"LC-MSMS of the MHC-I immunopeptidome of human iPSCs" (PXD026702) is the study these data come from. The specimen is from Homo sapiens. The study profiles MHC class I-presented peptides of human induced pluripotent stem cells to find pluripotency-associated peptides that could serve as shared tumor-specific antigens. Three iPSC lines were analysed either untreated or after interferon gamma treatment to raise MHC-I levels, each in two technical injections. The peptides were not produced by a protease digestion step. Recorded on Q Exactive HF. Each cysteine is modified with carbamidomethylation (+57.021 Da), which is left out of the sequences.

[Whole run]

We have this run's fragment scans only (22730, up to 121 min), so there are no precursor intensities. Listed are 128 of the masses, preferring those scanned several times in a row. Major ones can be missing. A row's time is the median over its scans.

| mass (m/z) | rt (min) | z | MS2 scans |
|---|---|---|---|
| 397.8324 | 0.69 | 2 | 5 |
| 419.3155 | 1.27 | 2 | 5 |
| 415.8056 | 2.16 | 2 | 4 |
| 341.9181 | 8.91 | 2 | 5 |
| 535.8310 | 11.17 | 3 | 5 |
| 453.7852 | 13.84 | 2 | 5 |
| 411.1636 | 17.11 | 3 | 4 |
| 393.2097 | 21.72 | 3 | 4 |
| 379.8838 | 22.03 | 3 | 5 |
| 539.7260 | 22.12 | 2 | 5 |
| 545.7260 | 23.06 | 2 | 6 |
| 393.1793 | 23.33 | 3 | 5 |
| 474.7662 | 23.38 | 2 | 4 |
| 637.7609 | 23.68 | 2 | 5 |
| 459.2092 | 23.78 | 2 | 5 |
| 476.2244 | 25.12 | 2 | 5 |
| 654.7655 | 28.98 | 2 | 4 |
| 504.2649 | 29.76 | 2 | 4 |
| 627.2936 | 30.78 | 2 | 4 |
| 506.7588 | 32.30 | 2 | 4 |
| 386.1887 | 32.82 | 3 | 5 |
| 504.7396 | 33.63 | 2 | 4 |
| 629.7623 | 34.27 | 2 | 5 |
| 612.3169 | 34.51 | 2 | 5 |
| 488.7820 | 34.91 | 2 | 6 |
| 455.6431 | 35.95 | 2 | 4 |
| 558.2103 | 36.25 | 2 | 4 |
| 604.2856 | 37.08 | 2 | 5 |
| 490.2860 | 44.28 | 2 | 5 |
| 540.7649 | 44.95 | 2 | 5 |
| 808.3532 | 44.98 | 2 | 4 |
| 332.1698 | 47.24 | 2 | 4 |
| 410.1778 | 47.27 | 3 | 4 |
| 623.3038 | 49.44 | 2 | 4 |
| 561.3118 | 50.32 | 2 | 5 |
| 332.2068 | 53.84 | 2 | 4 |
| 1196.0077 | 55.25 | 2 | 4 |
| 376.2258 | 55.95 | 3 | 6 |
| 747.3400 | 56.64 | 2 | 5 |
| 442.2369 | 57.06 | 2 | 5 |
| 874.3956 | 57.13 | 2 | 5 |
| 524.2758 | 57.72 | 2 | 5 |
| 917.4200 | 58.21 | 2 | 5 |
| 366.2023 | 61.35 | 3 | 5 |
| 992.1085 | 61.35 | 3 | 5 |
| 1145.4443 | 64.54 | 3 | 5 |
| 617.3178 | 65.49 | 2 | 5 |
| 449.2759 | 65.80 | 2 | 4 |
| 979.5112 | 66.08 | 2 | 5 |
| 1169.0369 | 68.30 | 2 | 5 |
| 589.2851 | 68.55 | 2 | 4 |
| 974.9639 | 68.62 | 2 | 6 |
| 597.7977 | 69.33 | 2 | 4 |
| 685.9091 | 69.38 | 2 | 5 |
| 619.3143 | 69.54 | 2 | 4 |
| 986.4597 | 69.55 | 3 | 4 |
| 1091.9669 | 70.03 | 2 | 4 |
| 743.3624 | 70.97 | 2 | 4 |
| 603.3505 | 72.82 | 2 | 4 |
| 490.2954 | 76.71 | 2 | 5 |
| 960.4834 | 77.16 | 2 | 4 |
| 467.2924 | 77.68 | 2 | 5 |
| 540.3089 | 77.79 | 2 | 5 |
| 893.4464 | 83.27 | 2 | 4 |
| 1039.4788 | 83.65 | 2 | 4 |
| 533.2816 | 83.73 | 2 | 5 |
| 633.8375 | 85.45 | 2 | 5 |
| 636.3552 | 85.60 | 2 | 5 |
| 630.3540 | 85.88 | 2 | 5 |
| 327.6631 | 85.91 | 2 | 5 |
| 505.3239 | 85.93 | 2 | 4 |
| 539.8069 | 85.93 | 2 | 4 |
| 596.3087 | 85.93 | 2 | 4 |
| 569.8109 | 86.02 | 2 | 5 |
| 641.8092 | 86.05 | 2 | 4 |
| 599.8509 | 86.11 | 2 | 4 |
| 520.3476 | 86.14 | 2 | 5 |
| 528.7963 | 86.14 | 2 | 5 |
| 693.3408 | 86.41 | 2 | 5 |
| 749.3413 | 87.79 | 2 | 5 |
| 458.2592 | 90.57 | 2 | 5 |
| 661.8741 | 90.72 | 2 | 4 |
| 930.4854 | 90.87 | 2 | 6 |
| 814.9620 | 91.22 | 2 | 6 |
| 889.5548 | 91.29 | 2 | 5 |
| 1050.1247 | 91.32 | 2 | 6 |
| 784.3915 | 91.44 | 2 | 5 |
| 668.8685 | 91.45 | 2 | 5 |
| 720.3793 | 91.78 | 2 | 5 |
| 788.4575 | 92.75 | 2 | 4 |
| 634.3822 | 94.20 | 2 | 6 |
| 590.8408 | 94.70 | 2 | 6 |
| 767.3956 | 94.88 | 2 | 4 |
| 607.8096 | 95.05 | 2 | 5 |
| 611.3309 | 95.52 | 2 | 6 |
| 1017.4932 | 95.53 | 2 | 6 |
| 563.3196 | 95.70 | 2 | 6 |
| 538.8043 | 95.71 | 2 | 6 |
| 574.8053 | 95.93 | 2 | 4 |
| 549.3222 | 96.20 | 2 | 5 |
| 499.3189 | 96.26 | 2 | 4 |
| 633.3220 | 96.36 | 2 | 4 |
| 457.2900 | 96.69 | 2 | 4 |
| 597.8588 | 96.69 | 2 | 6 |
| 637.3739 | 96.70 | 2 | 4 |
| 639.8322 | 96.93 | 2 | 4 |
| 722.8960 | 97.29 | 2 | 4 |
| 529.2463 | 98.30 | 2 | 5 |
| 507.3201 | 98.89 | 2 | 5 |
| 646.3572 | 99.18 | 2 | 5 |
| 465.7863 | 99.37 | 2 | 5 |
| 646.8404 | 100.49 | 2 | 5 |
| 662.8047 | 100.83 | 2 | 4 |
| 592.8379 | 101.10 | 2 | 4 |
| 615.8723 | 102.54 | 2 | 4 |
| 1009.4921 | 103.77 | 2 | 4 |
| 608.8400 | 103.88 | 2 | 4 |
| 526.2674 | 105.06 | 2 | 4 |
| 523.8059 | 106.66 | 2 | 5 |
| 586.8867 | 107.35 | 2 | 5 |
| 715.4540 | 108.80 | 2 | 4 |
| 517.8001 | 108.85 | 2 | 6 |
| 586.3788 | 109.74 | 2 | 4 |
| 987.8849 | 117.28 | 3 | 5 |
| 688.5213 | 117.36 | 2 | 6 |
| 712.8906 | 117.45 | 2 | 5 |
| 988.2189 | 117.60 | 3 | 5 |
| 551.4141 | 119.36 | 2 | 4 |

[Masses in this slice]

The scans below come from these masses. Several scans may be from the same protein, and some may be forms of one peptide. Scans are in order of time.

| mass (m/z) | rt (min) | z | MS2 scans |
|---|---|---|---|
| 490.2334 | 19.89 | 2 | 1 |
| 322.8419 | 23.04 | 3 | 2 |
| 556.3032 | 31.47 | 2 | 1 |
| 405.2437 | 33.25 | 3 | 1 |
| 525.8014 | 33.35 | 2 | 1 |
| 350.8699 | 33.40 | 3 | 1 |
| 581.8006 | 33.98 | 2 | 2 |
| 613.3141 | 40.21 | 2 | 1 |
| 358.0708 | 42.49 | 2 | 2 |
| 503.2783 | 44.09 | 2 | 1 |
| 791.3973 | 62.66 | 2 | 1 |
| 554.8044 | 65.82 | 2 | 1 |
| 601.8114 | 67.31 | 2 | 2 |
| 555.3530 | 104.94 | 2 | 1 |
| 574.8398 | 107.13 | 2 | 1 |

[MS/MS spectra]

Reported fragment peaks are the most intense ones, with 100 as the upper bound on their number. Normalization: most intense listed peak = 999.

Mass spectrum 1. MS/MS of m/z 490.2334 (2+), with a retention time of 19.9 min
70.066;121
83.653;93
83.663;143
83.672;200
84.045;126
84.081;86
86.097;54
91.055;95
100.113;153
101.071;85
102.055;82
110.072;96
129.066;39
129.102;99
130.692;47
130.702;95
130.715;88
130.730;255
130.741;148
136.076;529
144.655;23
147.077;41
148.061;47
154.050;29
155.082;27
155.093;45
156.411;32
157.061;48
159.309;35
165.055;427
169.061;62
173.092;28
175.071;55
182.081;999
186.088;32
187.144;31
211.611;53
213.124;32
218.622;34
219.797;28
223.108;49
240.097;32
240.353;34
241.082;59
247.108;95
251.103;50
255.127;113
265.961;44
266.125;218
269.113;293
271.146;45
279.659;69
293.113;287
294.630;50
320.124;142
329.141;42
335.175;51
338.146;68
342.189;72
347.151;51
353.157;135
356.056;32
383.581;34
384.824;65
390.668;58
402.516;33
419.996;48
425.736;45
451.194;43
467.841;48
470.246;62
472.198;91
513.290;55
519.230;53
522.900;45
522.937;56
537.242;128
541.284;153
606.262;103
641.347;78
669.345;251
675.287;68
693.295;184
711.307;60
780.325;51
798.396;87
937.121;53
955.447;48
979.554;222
Proposed peptide: GQRQAQEY 99%
From: Keratin, type I cytoskeletal 18 (KRT18, P05783) (or a close relative)
Interpreted peaks: 182.081 [y_1], 186.088 [b_2], 342.189 [b_3], 470.246 [b_4], 541.284 [b_5], 271.146 [b_5 2+], 669.345 [b_6], 335.175 [b_6 2+], 293.113 [y_2-H2O], 169.061 [b_2-NH3], 513.290 [a_5], 641.347 [a_6], 84.045 [imm. E-H2O], 101.071 [imm. Q], 102.055 [imm. E], 136.076 [imm. Y]

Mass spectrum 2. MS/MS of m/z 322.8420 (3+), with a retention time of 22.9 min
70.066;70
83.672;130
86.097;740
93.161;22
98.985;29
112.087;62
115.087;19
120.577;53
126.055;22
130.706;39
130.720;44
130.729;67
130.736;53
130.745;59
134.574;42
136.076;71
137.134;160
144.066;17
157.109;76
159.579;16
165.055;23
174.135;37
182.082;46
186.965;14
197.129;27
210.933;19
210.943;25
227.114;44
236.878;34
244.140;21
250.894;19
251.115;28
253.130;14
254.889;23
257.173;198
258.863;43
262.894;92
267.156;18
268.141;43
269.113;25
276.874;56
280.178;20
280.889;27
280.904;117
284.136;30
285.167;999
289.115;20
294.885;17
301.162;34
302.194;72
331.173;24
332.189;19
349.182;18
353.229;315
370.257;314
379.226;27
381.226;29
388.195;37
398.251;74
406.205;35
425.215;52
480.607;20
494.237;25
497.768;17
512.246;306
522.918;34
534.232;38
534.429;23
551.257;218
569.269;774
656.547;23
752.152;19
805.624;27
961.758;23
Proposed peptide: RQIGSRSY 99%
From: RNA-binding protein FXR1 (FXR1, P51114)
Interpreted peaks: 182.082 [y_1], 269.113 [y_2], 425.215 [y_3], 512.246 [y_4], 569.269 [y_5], 285.167 [b_2], 398.251 [b_3], 494.237 [y_4-H2O], 551.257 [y_5-H2O], 267.156 [b_2-H2O], 268.141 [b_2-NH3], 134.574 [b_2-NH3 2+], 381.226 [b_3-NH3], 257.173 [a_2], 370.257 [a_3], 244.140 [int. SR], 301.162 [int. GSR], 331.173 [int. SRS], 388.195 [int. GSRS], 86.097 [imm. L/I], 112.087 [imm. R-NH3], 136.076 [imm. Y]

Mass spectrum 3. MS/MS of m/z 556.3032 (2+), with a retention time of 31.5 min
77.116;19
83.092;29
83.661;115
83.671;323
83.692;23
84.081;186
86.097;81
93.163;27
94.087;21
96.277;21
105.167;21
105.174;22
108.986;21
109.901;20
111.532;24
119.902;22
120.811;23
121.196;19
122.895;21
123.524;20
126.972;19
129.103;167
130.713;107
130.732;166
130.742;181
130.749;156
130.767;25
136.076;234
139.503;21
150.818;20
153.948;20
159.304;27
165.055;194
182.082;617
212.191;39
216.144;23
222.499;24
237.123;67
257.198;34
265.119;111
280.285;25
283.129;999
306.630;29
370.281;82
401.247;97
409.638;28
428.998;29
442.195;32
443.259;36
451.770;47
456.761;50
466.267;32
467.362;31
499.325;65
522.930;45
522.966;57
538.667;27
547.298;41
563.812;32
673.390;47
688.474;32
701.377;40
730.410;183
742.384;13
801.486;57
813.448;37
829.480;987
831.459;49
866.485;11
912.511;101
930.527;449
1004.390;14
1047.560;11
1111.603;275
Proposed peptide: KKIESSGVTY 99%
From: General transcription factor 3C polypeptide 4 (GTF3C4, Q9UKN8)
Interpreted peaks: 182.082 [y_1], 283.129 [y_2], 257.198 [b_2], 370.281 [b_3], 499.325 [b_4], 673.390 [b_6], 730.410 [b_7], 829.480 [b_8], 930.527 [b_9], 265.119 [y_2-H2O], 912.511 [b_9-H2O], 456.761 [b_9-H2O 2+], 801.486 [a_8], 547.298 [prec-H2O 2+], 1111.603 [prec], 84.081 [imm. K-NH3], 86.097 [imm. L/I], 136.076 [imm. Y]

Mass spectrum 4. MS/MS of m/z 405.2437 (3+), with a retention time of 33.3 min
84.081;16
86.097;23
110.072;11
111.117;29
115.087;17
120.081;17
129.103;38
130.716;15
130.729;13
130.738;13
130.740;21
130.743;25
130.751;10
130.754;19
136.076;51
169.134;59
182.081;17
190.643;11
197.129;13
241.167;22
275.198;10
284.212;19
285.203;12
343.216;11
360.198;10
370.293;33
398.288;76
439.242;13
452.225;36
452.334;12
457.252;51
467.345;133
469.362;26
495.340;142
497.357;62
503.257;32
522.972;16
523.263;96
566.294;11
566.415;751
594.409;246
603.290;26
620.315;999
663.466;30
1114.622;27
Proposed peptide: RKIPVPANRY 99%
From: RNA-binding protein PNO1 (PNO1, Q9NRX1)
Interpreted peaks: 182.081 [y_1], 452.225 [y_3], 523.263 [y_4], 620.315 [y_5], 360.198 [y_6 2+], 285.203 [b_2], 398.288 [b_3], 495.340 [b_4], 594.409 [b_5], 603.290 [y_5-NH3], 190.643 [b_3-H2O 2+], 370.293 [a_3], 467.345 [a_4], 566.415 [a_5], 169.134 [int. PV-CO], 197.129 [int. PV], 439.242 [int. PANR], 84.081 [imm. K-NH3], 86.097 [imm. L/I], 136.076 [imm. Y]

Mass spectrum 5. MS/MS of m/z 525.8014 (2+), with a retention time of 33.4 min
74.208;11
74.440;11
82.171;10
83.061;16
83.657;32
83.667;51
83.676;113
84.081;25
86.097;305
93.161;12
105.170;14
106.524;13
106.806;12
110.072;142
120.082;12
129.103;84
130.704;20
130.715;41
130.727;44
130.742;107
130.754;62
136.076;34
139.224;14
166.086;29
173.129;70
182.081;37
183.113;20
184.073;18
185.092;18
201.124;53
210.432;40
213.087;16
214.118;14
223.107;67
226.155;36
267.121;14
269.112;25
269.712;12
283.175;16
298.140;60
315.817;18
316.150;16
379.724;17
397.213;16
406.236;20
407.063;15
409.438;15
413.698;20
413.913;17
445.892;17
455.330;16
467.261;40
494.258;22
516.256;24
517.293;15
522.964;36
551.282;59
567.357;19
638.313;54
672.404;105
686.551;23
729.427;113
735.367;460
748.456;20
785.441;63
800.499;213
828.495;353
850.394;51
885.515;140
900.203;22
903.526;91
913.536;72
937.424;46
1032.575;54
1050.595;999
Proposed peptide: HKRIHGVGF 99%
From: Large ribosomal subunit protein eL31 (RPL31, P62899)
Interpreted peaks: 166.086 [y_1], 223.107 [y_2], 516.256 [y_5], 785.441 [y_7], 913.536 [y_8], 672.404 [b_5], 729.427 [b_6], 828.495 [b_7], 885.515 [b_8], 406.236 [b_7-NH3 2+], 800.499 [a_7], 517.293 [prec-NH3 2+], 1050.595 [prec], 214.118 [int. GVG], 84.081 [imm. K-NH3], 86.097 [imm. L/I], 110.072 [imm. H], 120.082 [imm. F]
Probably mixed in: LSDPSGPKSY [z=2] - 182.081 [y_1], 201.124 [b_2], 269.112 [y_2], 316.150 [b_3], 494.258 [y_4], 551.282 [y_5], 638.313 [y_6], 735.367 [y_7], 850.394 [y_8], 937.424 [y_9]

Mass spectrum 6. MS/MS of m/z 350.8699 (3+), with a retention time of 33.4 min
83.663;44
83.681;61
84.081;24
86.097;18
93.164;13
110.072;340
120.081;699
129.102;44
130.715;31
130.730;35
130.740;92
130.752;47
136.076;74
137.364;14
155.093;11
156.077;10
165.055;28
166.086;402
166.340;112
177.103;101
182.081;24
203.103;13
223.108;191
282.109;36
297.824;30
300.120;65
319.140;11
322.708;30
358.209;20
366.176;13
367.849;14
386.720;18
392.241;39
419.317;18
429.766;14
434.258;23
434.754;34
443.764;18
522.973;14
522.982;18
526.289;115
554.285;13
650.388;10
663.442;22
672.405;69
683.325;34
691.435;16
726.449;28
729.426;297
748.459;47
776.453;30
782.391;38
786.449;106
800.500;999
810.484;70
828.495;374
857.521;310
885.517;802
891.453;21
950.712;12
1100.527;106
The same neutral mass as scan 5, at another charge and at about the same time. Shared peaks include scan 5's b_5, b_6, b_7, b_8, y_1 and y_2.
Proposed peptide: HKRIHGVGF 98%
From: Large ribosomal subunit protein eL31 (RPL31, P62899)
Interpreted peaks: 166.086 [y_1], 223.108 [y_2], 672.405 [b_5], 729.426 [b_6], 828.495 [b_7], 885.517 [b_8], 810.484 [b_7-H2O], 434.258 [b_8-H2O 2+], 800.500 [a_7], 857.521 [a_8], 84.081 [imm. K-NH3], 86.097 [imm. L/I], 110.072 [imm. H], 120.081 [imm. F]

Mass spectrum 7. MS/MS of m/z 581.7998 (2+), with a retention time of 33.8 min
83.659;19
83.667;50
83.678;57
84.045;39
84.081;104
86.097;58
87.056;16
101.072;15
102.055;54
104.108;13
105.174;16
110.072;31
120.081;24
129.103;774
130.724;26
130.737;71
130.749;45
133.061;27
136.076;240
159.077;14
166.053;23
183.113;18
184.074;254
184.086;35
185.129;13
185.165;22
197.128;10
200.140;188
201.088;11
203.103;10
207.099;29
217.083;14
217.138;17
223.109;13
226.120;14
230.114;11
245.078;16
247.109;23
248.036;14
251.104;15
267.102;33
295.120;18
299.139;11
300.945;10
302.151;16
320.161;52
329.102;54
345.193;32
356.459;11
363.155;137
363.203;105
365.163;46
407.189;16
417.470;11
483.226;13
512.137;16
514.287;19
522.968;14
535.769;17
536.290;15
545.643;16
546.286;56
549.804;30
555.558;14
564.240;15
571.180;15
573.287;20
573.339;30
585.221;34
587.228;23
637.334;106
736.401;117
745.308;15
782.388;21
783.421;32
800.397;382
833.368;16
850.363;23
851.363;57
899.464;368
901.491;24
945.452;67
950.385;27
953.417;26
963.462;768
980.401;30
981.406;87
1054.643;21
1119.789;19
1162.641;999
Proposed peptide: AKYYTRITM(+15.99) 99%
From: 26S proteasome non-ATPase regulatory subunit 12 (PSMD12, O00232)
Interpreted peaks: 166.053 [y_1], 267.102 [y_2], 536.290 [y_4], 637.334 [y_5], 800.397 [y_6], 963.462 [y_7], 546.286 [y_8 2+], 200.140 [b_2], 363.203 [b_3], 783.421 [b_6], 102.055 [y_1-CH4SO], 203.103 [y_2-CH4SO], 573.339 [y_5-CH4SO], 736.401 [y_6-CH4SO], 782.388 [y_6-H2O], 899.464 [y_7-CH4SO], 945.452 [y_7-H2O], 183.113 [b_2-NH3], 345.193 [b_3-H2O], 549.804 [prec-CH4SO 2+], 573.287 [prec-NH3 2+], 84.081 [imm. K-NH3], 86.097 [imm. L/I], 136.076 [imm. Y]

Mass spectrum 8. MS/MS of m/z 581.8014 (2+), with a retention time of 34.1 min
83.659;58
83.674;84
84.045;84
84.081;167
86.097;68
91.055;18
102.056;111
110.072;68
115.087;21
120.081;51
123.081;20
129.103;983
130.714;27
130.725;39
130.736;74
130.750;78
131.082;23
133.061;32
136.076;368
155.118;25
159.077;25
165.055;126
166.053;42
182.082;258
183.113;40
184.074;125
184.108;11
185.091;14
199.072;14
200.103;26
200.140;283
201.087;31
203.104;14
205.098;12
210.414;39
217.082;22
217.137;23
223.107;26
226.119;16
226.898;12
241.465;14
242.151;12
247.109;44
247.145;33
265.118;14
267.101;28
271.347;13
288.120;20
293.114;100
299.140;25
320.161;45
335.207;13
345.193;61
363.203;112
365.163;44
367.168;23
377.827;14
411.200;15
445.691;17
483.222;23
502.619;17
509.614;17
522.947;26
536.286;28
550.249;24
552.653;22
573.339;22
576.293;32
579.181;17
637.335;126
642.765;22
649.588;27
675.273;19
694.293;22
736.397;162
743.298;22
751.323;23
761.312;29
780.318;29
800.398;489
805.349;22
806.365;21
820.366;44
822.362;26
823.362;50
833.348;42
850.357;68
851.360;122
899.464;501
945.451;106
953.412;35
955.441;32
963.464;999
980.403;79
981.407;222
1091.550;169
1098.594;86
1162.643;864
Same precursor as scan 7 and at about the same time. Shared peaks include scan 7's b_2, b_3, y_1, y_2, y_4, y_5, y_6 and y_7.
Proposed peptide: AKYYTRITM(+15.99) 99%
From: 26S proteasome non-ATPase regulatory subunit 12 (PSMD12, O00232)
Interpreted peaks: 166.053 [y_1], 267.101 [y_2], 536.286 [y_4], 637.335 [y_5], 800.398 [y_6], 963.464 [y_7], 1091.550 [y_8], 200.140 [b_2], 363.203 [b_3], 102.056 [y_1-CH4SO], 203.104 [y_2-CH4SO], 573.339 [y_5-CH4SO], 736.397 [y_6-CH4SO], 899.464 [y_7-CH4SO], 945.451 [y_7-H2O], 183.113 [b_2-NH3], 345.193 [b_3-H2O], 335.207 [a_3], 84.081 [imm. K-NH3], 86.097 [imm. L/I], 136.076 [imm. Y]

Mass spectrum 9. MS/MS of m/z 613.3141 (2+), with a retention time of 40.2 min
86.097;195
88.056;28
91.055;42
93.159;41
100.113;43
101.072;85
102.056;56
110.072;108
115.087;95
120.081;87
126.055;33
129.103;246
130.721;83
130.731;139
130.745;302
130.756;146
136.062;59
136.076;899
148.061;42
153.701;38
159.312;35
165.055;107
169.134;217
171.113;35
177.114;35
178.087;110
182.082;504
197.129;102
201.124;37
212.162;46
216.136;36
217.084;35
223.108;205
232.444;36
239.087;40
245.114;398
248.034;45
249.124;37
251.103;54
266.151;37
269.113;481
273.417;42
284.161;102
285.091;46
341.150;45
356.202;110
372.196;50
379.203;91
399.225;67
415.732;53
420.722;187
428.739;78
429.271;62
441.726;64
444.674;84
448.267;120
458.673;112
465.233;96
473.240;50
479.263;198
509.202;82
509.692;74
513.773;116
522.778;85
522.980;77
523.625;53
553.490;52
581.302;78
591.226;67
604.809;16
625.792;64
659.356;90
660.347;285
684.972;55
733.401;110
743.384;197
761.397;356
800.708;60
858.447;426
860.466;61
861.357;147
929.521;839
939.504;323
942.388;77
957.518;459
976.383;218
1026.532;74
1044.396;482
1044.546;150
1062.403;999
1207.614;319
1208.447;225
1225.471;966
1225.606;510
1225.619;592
Proposed peptide: RKYPDTPVSY 99%
From: EP300-interacting inhibitor of differentiation 3 (EID3, Q8N140)
Interpreted peaks: 182.082 [y_1], 269.113 [y_2], 465.233 [y_4], 448.267 [b_3], 660.347 [b_5], 761.397 [b_6], 858.447 [b_7], 957.518 [b_8], 479.263 [b_8 2+], 1044.546 [b_9], 522.778 [b_9 2+], 251.103 [y_2-H2O], 743.384 [b_6-H2O], 372.196 [b_6-H2O 2+], 420.722 [b_7-H2O 2+], 939.504 [b_8-H2O], 1026.532 [b_9-H2O], 513.773 [b_9-H2O 2+], 733.401 [a_6], 929.521 [a_8], 1225.619 [prec], 266.151 [int. PVS-H2O], 284.161 [int. PVS], 136.076 [imm. Y]

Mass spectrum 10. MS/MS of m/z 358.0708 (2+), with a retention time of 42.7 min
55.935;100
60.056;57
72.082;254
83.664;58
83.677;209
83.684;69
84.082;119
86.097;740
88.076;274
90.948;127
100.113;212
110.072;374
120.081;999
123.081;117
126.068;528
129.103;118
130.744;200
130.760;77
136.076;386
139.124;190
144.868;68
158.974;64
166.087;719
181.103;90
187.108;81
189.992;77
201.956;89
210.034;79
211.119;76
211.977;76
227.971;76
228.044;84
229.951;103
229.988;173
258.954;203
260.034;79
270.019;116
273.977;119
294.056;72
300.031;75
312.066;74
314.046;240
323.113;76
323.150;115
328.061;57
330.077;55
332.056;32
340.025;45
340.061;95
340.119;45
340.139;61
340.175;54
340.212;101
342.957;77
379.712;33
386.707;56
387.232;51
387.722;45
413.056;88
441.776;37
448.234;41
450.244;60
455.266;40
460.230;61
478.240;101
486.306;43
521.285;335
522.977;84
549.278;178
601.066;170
Proposed peptide: unknown

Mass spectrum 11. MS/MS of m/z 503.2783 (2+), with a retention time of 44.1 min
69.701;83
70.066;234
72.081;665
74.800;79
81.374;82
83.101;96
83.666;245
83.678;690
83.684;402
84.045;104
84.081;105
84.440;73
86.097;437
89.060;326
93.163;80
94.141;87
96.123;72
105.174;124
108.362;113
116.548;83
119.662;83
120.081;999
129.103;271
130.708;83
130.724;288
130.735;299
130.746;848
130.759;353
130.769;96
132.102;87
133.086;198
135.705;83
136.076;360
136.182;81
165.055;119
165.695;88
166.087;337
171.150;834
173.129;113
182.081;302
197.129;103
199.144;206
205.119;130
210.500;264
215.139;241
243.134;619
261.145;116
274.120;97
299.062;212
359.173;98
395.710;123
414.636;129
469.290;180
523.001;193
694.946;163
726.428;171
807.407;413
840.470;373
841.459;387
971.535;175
Proposed peptide: VVNRVTGNF 65%
From: Lamina-associated polypeptide 2, isoforms beta/gamma (TMPO, P42167), if the peptide is right
Interpreted peaks: 166.087 [y_1], 807.407 [y_7], 199.144 [b_2], 469.290 [b_4], 726.428 [b_7], 840.470 [b_8], 171.150 [a_2], 72.081 [imm. V], 120.081 [imm. F]

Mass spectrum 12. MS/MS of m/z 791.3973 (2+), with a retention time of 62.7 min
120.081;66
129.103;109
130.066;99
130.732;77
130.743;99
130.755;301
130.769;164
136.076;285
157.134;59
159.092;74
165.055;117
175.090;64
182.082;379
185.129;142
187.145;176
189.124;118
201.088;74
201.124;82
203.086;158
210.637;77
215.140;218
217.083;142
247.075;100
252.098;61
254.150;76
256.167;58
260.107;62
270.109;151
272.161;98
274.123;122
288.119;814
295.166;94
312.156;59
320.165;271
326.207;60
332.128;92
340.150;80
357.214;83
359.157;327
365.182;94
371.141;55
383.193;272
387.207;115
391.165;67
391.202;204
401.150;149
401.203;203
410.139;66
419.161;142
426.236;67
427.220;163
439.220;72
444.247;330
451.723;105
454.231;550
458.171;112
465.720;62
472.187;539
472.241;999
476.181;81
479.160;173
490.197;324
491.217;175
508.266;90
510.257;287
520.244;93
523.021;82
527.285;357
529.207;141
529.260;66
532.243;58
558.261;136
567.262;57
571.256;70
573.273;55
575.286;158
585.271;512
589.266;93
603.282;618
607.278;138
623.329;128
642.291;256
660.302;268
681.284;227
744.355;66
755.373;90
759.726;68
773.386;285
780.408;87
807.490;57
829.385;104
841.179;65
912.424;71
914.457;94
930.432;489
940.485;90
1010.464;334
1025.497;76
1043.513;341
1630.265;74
Proposed peptide: TIDAAGTSNGVRVTGY 90%
From: Peripheral-type benzodiazepine receptor-associated protein 1 (TSPOAP1, O95153)
Interpreted peaks: 182.082 [y_1], 340.150 [y_3], 439.220 [y_4], 215.140 [b_2], 401.203 [b_4], 472.241 [b_5], 529.260 [b_6], 312.156 [b_3-H2O], 383.193 [b_4-H2O], 454.231 [b_5-H2O], 187.145 [a_2], 444.247 [a_5], 136.076 [imm. Y]

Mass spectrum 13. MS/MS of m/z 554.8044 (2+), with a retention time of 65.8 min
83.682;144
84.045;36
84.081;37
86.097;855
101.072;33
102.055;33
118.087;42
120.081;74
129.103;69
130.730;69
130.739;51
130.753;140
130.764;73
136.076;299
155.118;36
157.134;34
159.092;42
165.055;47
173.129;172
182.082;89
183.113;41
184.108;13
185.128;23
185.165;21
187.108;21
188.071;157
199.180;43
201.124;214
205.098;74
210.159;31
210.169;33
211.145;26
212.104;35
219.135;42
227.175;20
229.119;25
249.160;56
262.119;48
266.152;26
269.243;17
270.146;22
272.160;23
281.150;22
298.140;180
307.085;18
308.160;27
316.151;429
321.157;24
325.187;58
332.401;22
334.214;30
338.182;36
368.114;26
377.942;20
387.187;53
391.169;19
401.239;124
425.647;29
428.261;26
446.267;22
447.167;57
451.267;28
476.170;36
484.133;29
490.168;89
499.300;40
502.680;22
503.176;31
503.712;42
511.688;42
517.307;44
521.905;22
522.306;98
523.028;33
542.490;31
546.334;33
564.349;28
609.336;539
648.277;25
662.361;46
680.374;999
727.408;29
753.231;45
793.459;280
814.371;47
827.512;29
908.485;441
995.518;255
Proposed peptide: LSDIASALRY 99%
From: Inhibitor of nuclear factor kappa-B kinase subunit beta (IKBKB, O14920)
Interpreted peaks: 182.082 [y_1], 338.182 [y_2], 451.267 [y_3], 522.306 [y_4], 609.336 [y_5], 680.374 [y_6], 793.459 [y_7], 908.485 [y_8], 995.518 [y_9], 201.124 [b_2], 316.151 [b_3], 321.157 [y_2-NH3], 662.361 [y_6-H2O], 183.113 [b_2-H2O], 298.140 [b_3-H2O], 173.129 [a_2], 157.134 [int. IA-CO], 185.128 [int. IA], 229.119 [int. DI], 272.160 [int. IAS], 387.187 [int. SDIA], 428.261 [int. SALR], 86.097 [imm. L/I], 136.076 [imm. Y]

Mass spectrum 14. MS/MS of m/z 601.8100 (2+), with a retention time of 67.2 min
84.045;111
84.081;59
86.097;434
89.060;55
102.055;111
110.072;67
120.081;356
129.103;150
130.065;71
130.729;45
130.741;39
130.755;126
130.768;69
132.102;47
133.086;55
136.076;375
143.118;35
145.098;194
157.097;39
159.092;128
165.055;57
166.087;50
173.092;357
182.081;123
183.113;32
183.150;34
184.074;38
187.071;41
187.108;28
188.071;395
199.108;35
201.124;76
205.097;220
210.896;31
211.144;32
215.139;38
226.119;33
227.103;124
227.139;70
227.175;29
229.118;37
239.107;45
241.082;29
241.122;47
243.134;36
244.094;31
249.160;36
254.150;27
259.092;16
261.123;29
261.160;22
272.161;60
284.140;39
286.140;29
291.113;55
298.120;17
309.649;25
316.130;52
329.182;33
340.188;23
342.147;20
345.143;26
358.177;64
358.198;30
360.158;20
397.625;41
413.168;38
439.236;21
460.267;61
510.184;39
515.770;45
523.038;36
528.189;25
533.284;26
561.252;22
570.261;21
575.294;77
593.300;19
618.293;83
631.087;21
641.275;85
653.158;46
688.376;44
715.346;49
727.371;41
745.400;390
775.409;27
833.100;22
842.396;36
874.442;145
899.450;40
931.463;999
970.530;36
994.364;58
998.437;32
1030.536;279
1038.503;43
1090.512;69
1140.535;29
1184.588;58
Proposed peptide: TAVGEGLDRVW 99%
From: Adenine nucleotide translocase lysine N-methyltransferase (ANTKMT, Q9BQD7)
Interpreted peaks: 205.097 [y_1], 460.267 [y_3], 575.294 [y_4], 688.376 [y_5], 745.400 [y_6], 874.442 [y_7], 931.463 [y_8], 1030.536 [y_9], 515.770 [y_9 2+], 173.092 [b_2], 272.161 [b_3], 329.182 [b_4], 254.150 [b_3-H2O], 145.098 [a_2], 593.300 [prec-NH3 2+], 129.103 [int. VG-CO], 157.097 [int. VG], 187.071 [int. GE], 201.124 [int. LD-CO], 229.118 [int. LD], 244.094 [int. GEG], 286.140 [int. VGE], 84.045 [imm. E-H2O], 86.097 [imm. L/I], 102.055 [imm. E], 159.092 [imm. W]

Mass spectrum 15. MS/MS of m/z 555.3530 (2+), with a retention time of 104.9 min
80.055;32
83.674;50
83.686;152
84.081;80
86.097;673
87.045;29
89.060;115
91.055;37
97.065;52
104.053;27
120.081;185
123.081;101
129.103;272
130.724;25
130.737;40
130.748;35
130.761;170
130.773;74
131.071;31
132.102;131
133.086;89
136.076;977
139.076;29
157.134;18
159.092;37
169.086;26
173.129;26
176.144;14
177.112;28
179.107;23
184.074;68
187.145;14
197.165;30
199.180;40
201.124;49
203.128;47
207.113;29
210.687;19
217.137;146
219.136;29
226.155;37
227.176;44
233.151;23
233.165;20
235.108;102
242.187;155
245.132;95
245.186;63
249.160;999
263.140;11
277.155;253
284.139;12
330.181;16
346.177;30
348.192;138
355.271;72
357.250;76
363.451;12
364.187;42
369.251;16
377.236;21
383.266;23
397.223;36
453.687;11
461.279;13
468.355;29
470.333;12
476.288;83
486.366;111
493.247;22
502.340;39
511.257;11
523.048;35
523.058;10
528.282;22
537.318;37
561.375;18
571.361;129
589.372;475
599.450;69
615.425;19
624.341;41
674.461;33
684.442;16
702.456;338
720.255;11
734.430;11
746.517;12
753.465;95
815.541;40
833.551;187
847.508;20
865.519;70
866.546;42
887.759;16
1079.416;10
Proposed peptide: YLSFIKILL 99%
From: Endogenous retrovirus group K member 7 Gag polyprotein (ERVK-7, P63130) (or a close relative)
Interpreted peaks: 132.102 [y_1], 245.186 [y_2], 486.366 [y_4], 599.450 [y_5], 746.517 [y_6], 833.551 [y_7], 277.155 [b_2], 364.187 [b_3], 511.257 [b_4], 624.341 [b_5], 865.519 [b_7], 227.176 [y_2-H2O], 468.355 [y_4-H2O], 815.541 [y_7-H2O], 346.177 [b_3-H2O], 493.247 [b_4-H2O], 734.430 [b_6-H2O], 847.508 [b_7-H2O], 249.160 [a_2], 173.129 [int. LS-CO], 201.124 [int. LS], 207.113 [int. SF-CO], 235.108 [int. SF], 242.187 [int. IK], 330.181 [int. LSF-H2O], 348.192 [int. LSF], 355.271 [int. IKI], 461.279 [int. LSFI], 476.288 [int. SFIK], 502.340 [int. FIKI], 84.081 [imm. K-NH3], 86.097 [imm. L/I], 120.081 [imm. F], 136.076 [imm. Y]

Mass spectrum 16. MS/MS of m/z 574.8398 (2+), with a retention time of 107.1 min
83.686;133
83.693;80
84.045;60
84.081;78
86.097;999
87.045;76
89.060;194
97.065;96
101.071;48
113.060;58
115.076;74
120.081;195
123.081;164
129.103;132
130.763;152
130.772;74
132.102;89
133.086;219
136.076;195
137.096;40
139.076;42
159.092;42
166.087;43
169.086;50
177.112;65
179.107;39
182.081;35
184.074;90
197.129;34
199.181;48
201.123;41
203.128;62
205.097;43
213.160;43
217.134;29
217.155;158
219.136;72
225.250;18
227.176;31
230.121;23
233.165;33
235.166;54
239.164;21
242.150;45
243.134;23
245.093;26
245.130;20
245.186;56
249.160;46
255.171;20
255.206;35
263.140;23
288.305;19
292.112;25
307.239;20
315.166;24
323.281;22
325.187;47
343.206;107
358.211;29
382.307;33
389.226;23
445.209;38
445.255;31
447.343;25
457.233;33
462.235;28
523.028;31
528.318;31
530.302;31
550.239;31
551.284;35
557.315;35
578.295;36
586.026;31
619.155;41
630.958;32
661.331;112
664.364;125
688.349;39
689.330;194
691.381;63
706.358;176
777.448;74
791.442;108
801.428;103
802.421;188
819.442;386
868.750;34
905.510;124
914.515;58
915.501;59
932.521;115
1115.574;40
Proposed peptide: QLYGPFLLVV 80% / QLYGPFLIVV 20%
From: Chromodomain-helicase-DNA-binding protein 1 (CHD1, O14646) (or a close relative)
Interpreted peaks (best match): 217.155 [y_2], 242.150 [b_2], 462.235 [b_4], 706.358 [b_6], 819.442 [b_7], 932.521 [b_8], 445.209 [b_4-NH3], 688.349 [b_6-H2O], 689.330 [b_6-NH3], 801.428 [b_7-H2O], 802.421 [b_7-NH3], 914.515 [b_8-H2O], 915.501 [b_8-NH3], 101.071 [a_1], 791.442 [a_7], 199.181 [int. LL-CO], 213.160 [int. LV], 217.134 [int. PF-CO], 227.176 [int. LL], 245.130 [int. PF], 358.211 [int. PFL], 84.045 [imm. Q-NH3], 86.097 [imm. L/I], 120.081 [imm. F], 136.076 [imm. Y]

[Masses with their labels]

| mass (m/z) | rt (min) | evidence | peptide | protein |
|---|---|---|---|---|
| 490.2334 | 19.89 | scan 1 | GQRQAQEY | KRT18 (or a close relative) |
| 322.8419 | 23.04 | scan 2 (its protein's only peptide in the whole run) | RQIGSRSY | FXR1 (rests on one peptide) |
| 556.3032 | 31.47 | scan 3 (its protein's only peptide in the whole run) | KKIESSGVTY | GTF3C4 (rests on one peptide) |
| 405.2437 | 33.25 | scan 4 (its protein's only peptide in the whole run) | RKIPVPANRY | PNO1 (rests on one peptide) |
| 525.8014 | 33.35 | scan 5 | HKRIHGVGF | RPL31 |
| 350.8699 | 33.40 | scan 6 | HKRIHGVGF | RPL31 |
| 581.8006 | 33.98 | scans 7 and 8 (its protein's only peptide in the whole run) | AKYYTRITM(+15.99) | PSMD12 (rests on one peptide) |
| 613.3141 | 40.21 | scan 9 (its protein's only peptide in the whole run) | RKYPDTPVSY | EID3 (rests on one peptide) |
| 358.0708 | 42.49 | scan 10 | no label | - |
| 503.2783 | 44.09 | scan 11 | VVNRVTGNF (uncertain) | TMPO, if the peptide is right |
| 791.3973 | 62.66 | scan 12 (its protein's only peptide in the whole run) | TIDAAGTSNGVRVTGY | TSPOAP1 (rests on one peptide) |
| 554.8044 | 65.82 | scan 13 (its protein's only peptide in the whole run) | LSDIASALRY | IKBKB (rests on one peptide) |
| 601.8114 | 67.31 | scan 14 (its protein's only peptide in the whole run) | TAVGEGLDRVW | ANTKMT (rests on one peptide) |
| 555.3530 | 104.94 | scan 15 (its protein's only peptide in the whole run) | YLSFIKILL | ERVK-7 (or a close relative) (rests on one peptide) |
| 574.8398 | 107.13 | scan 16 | QLYGPFLLVV (I or L uncertain) | CHD1 (or a close relative) |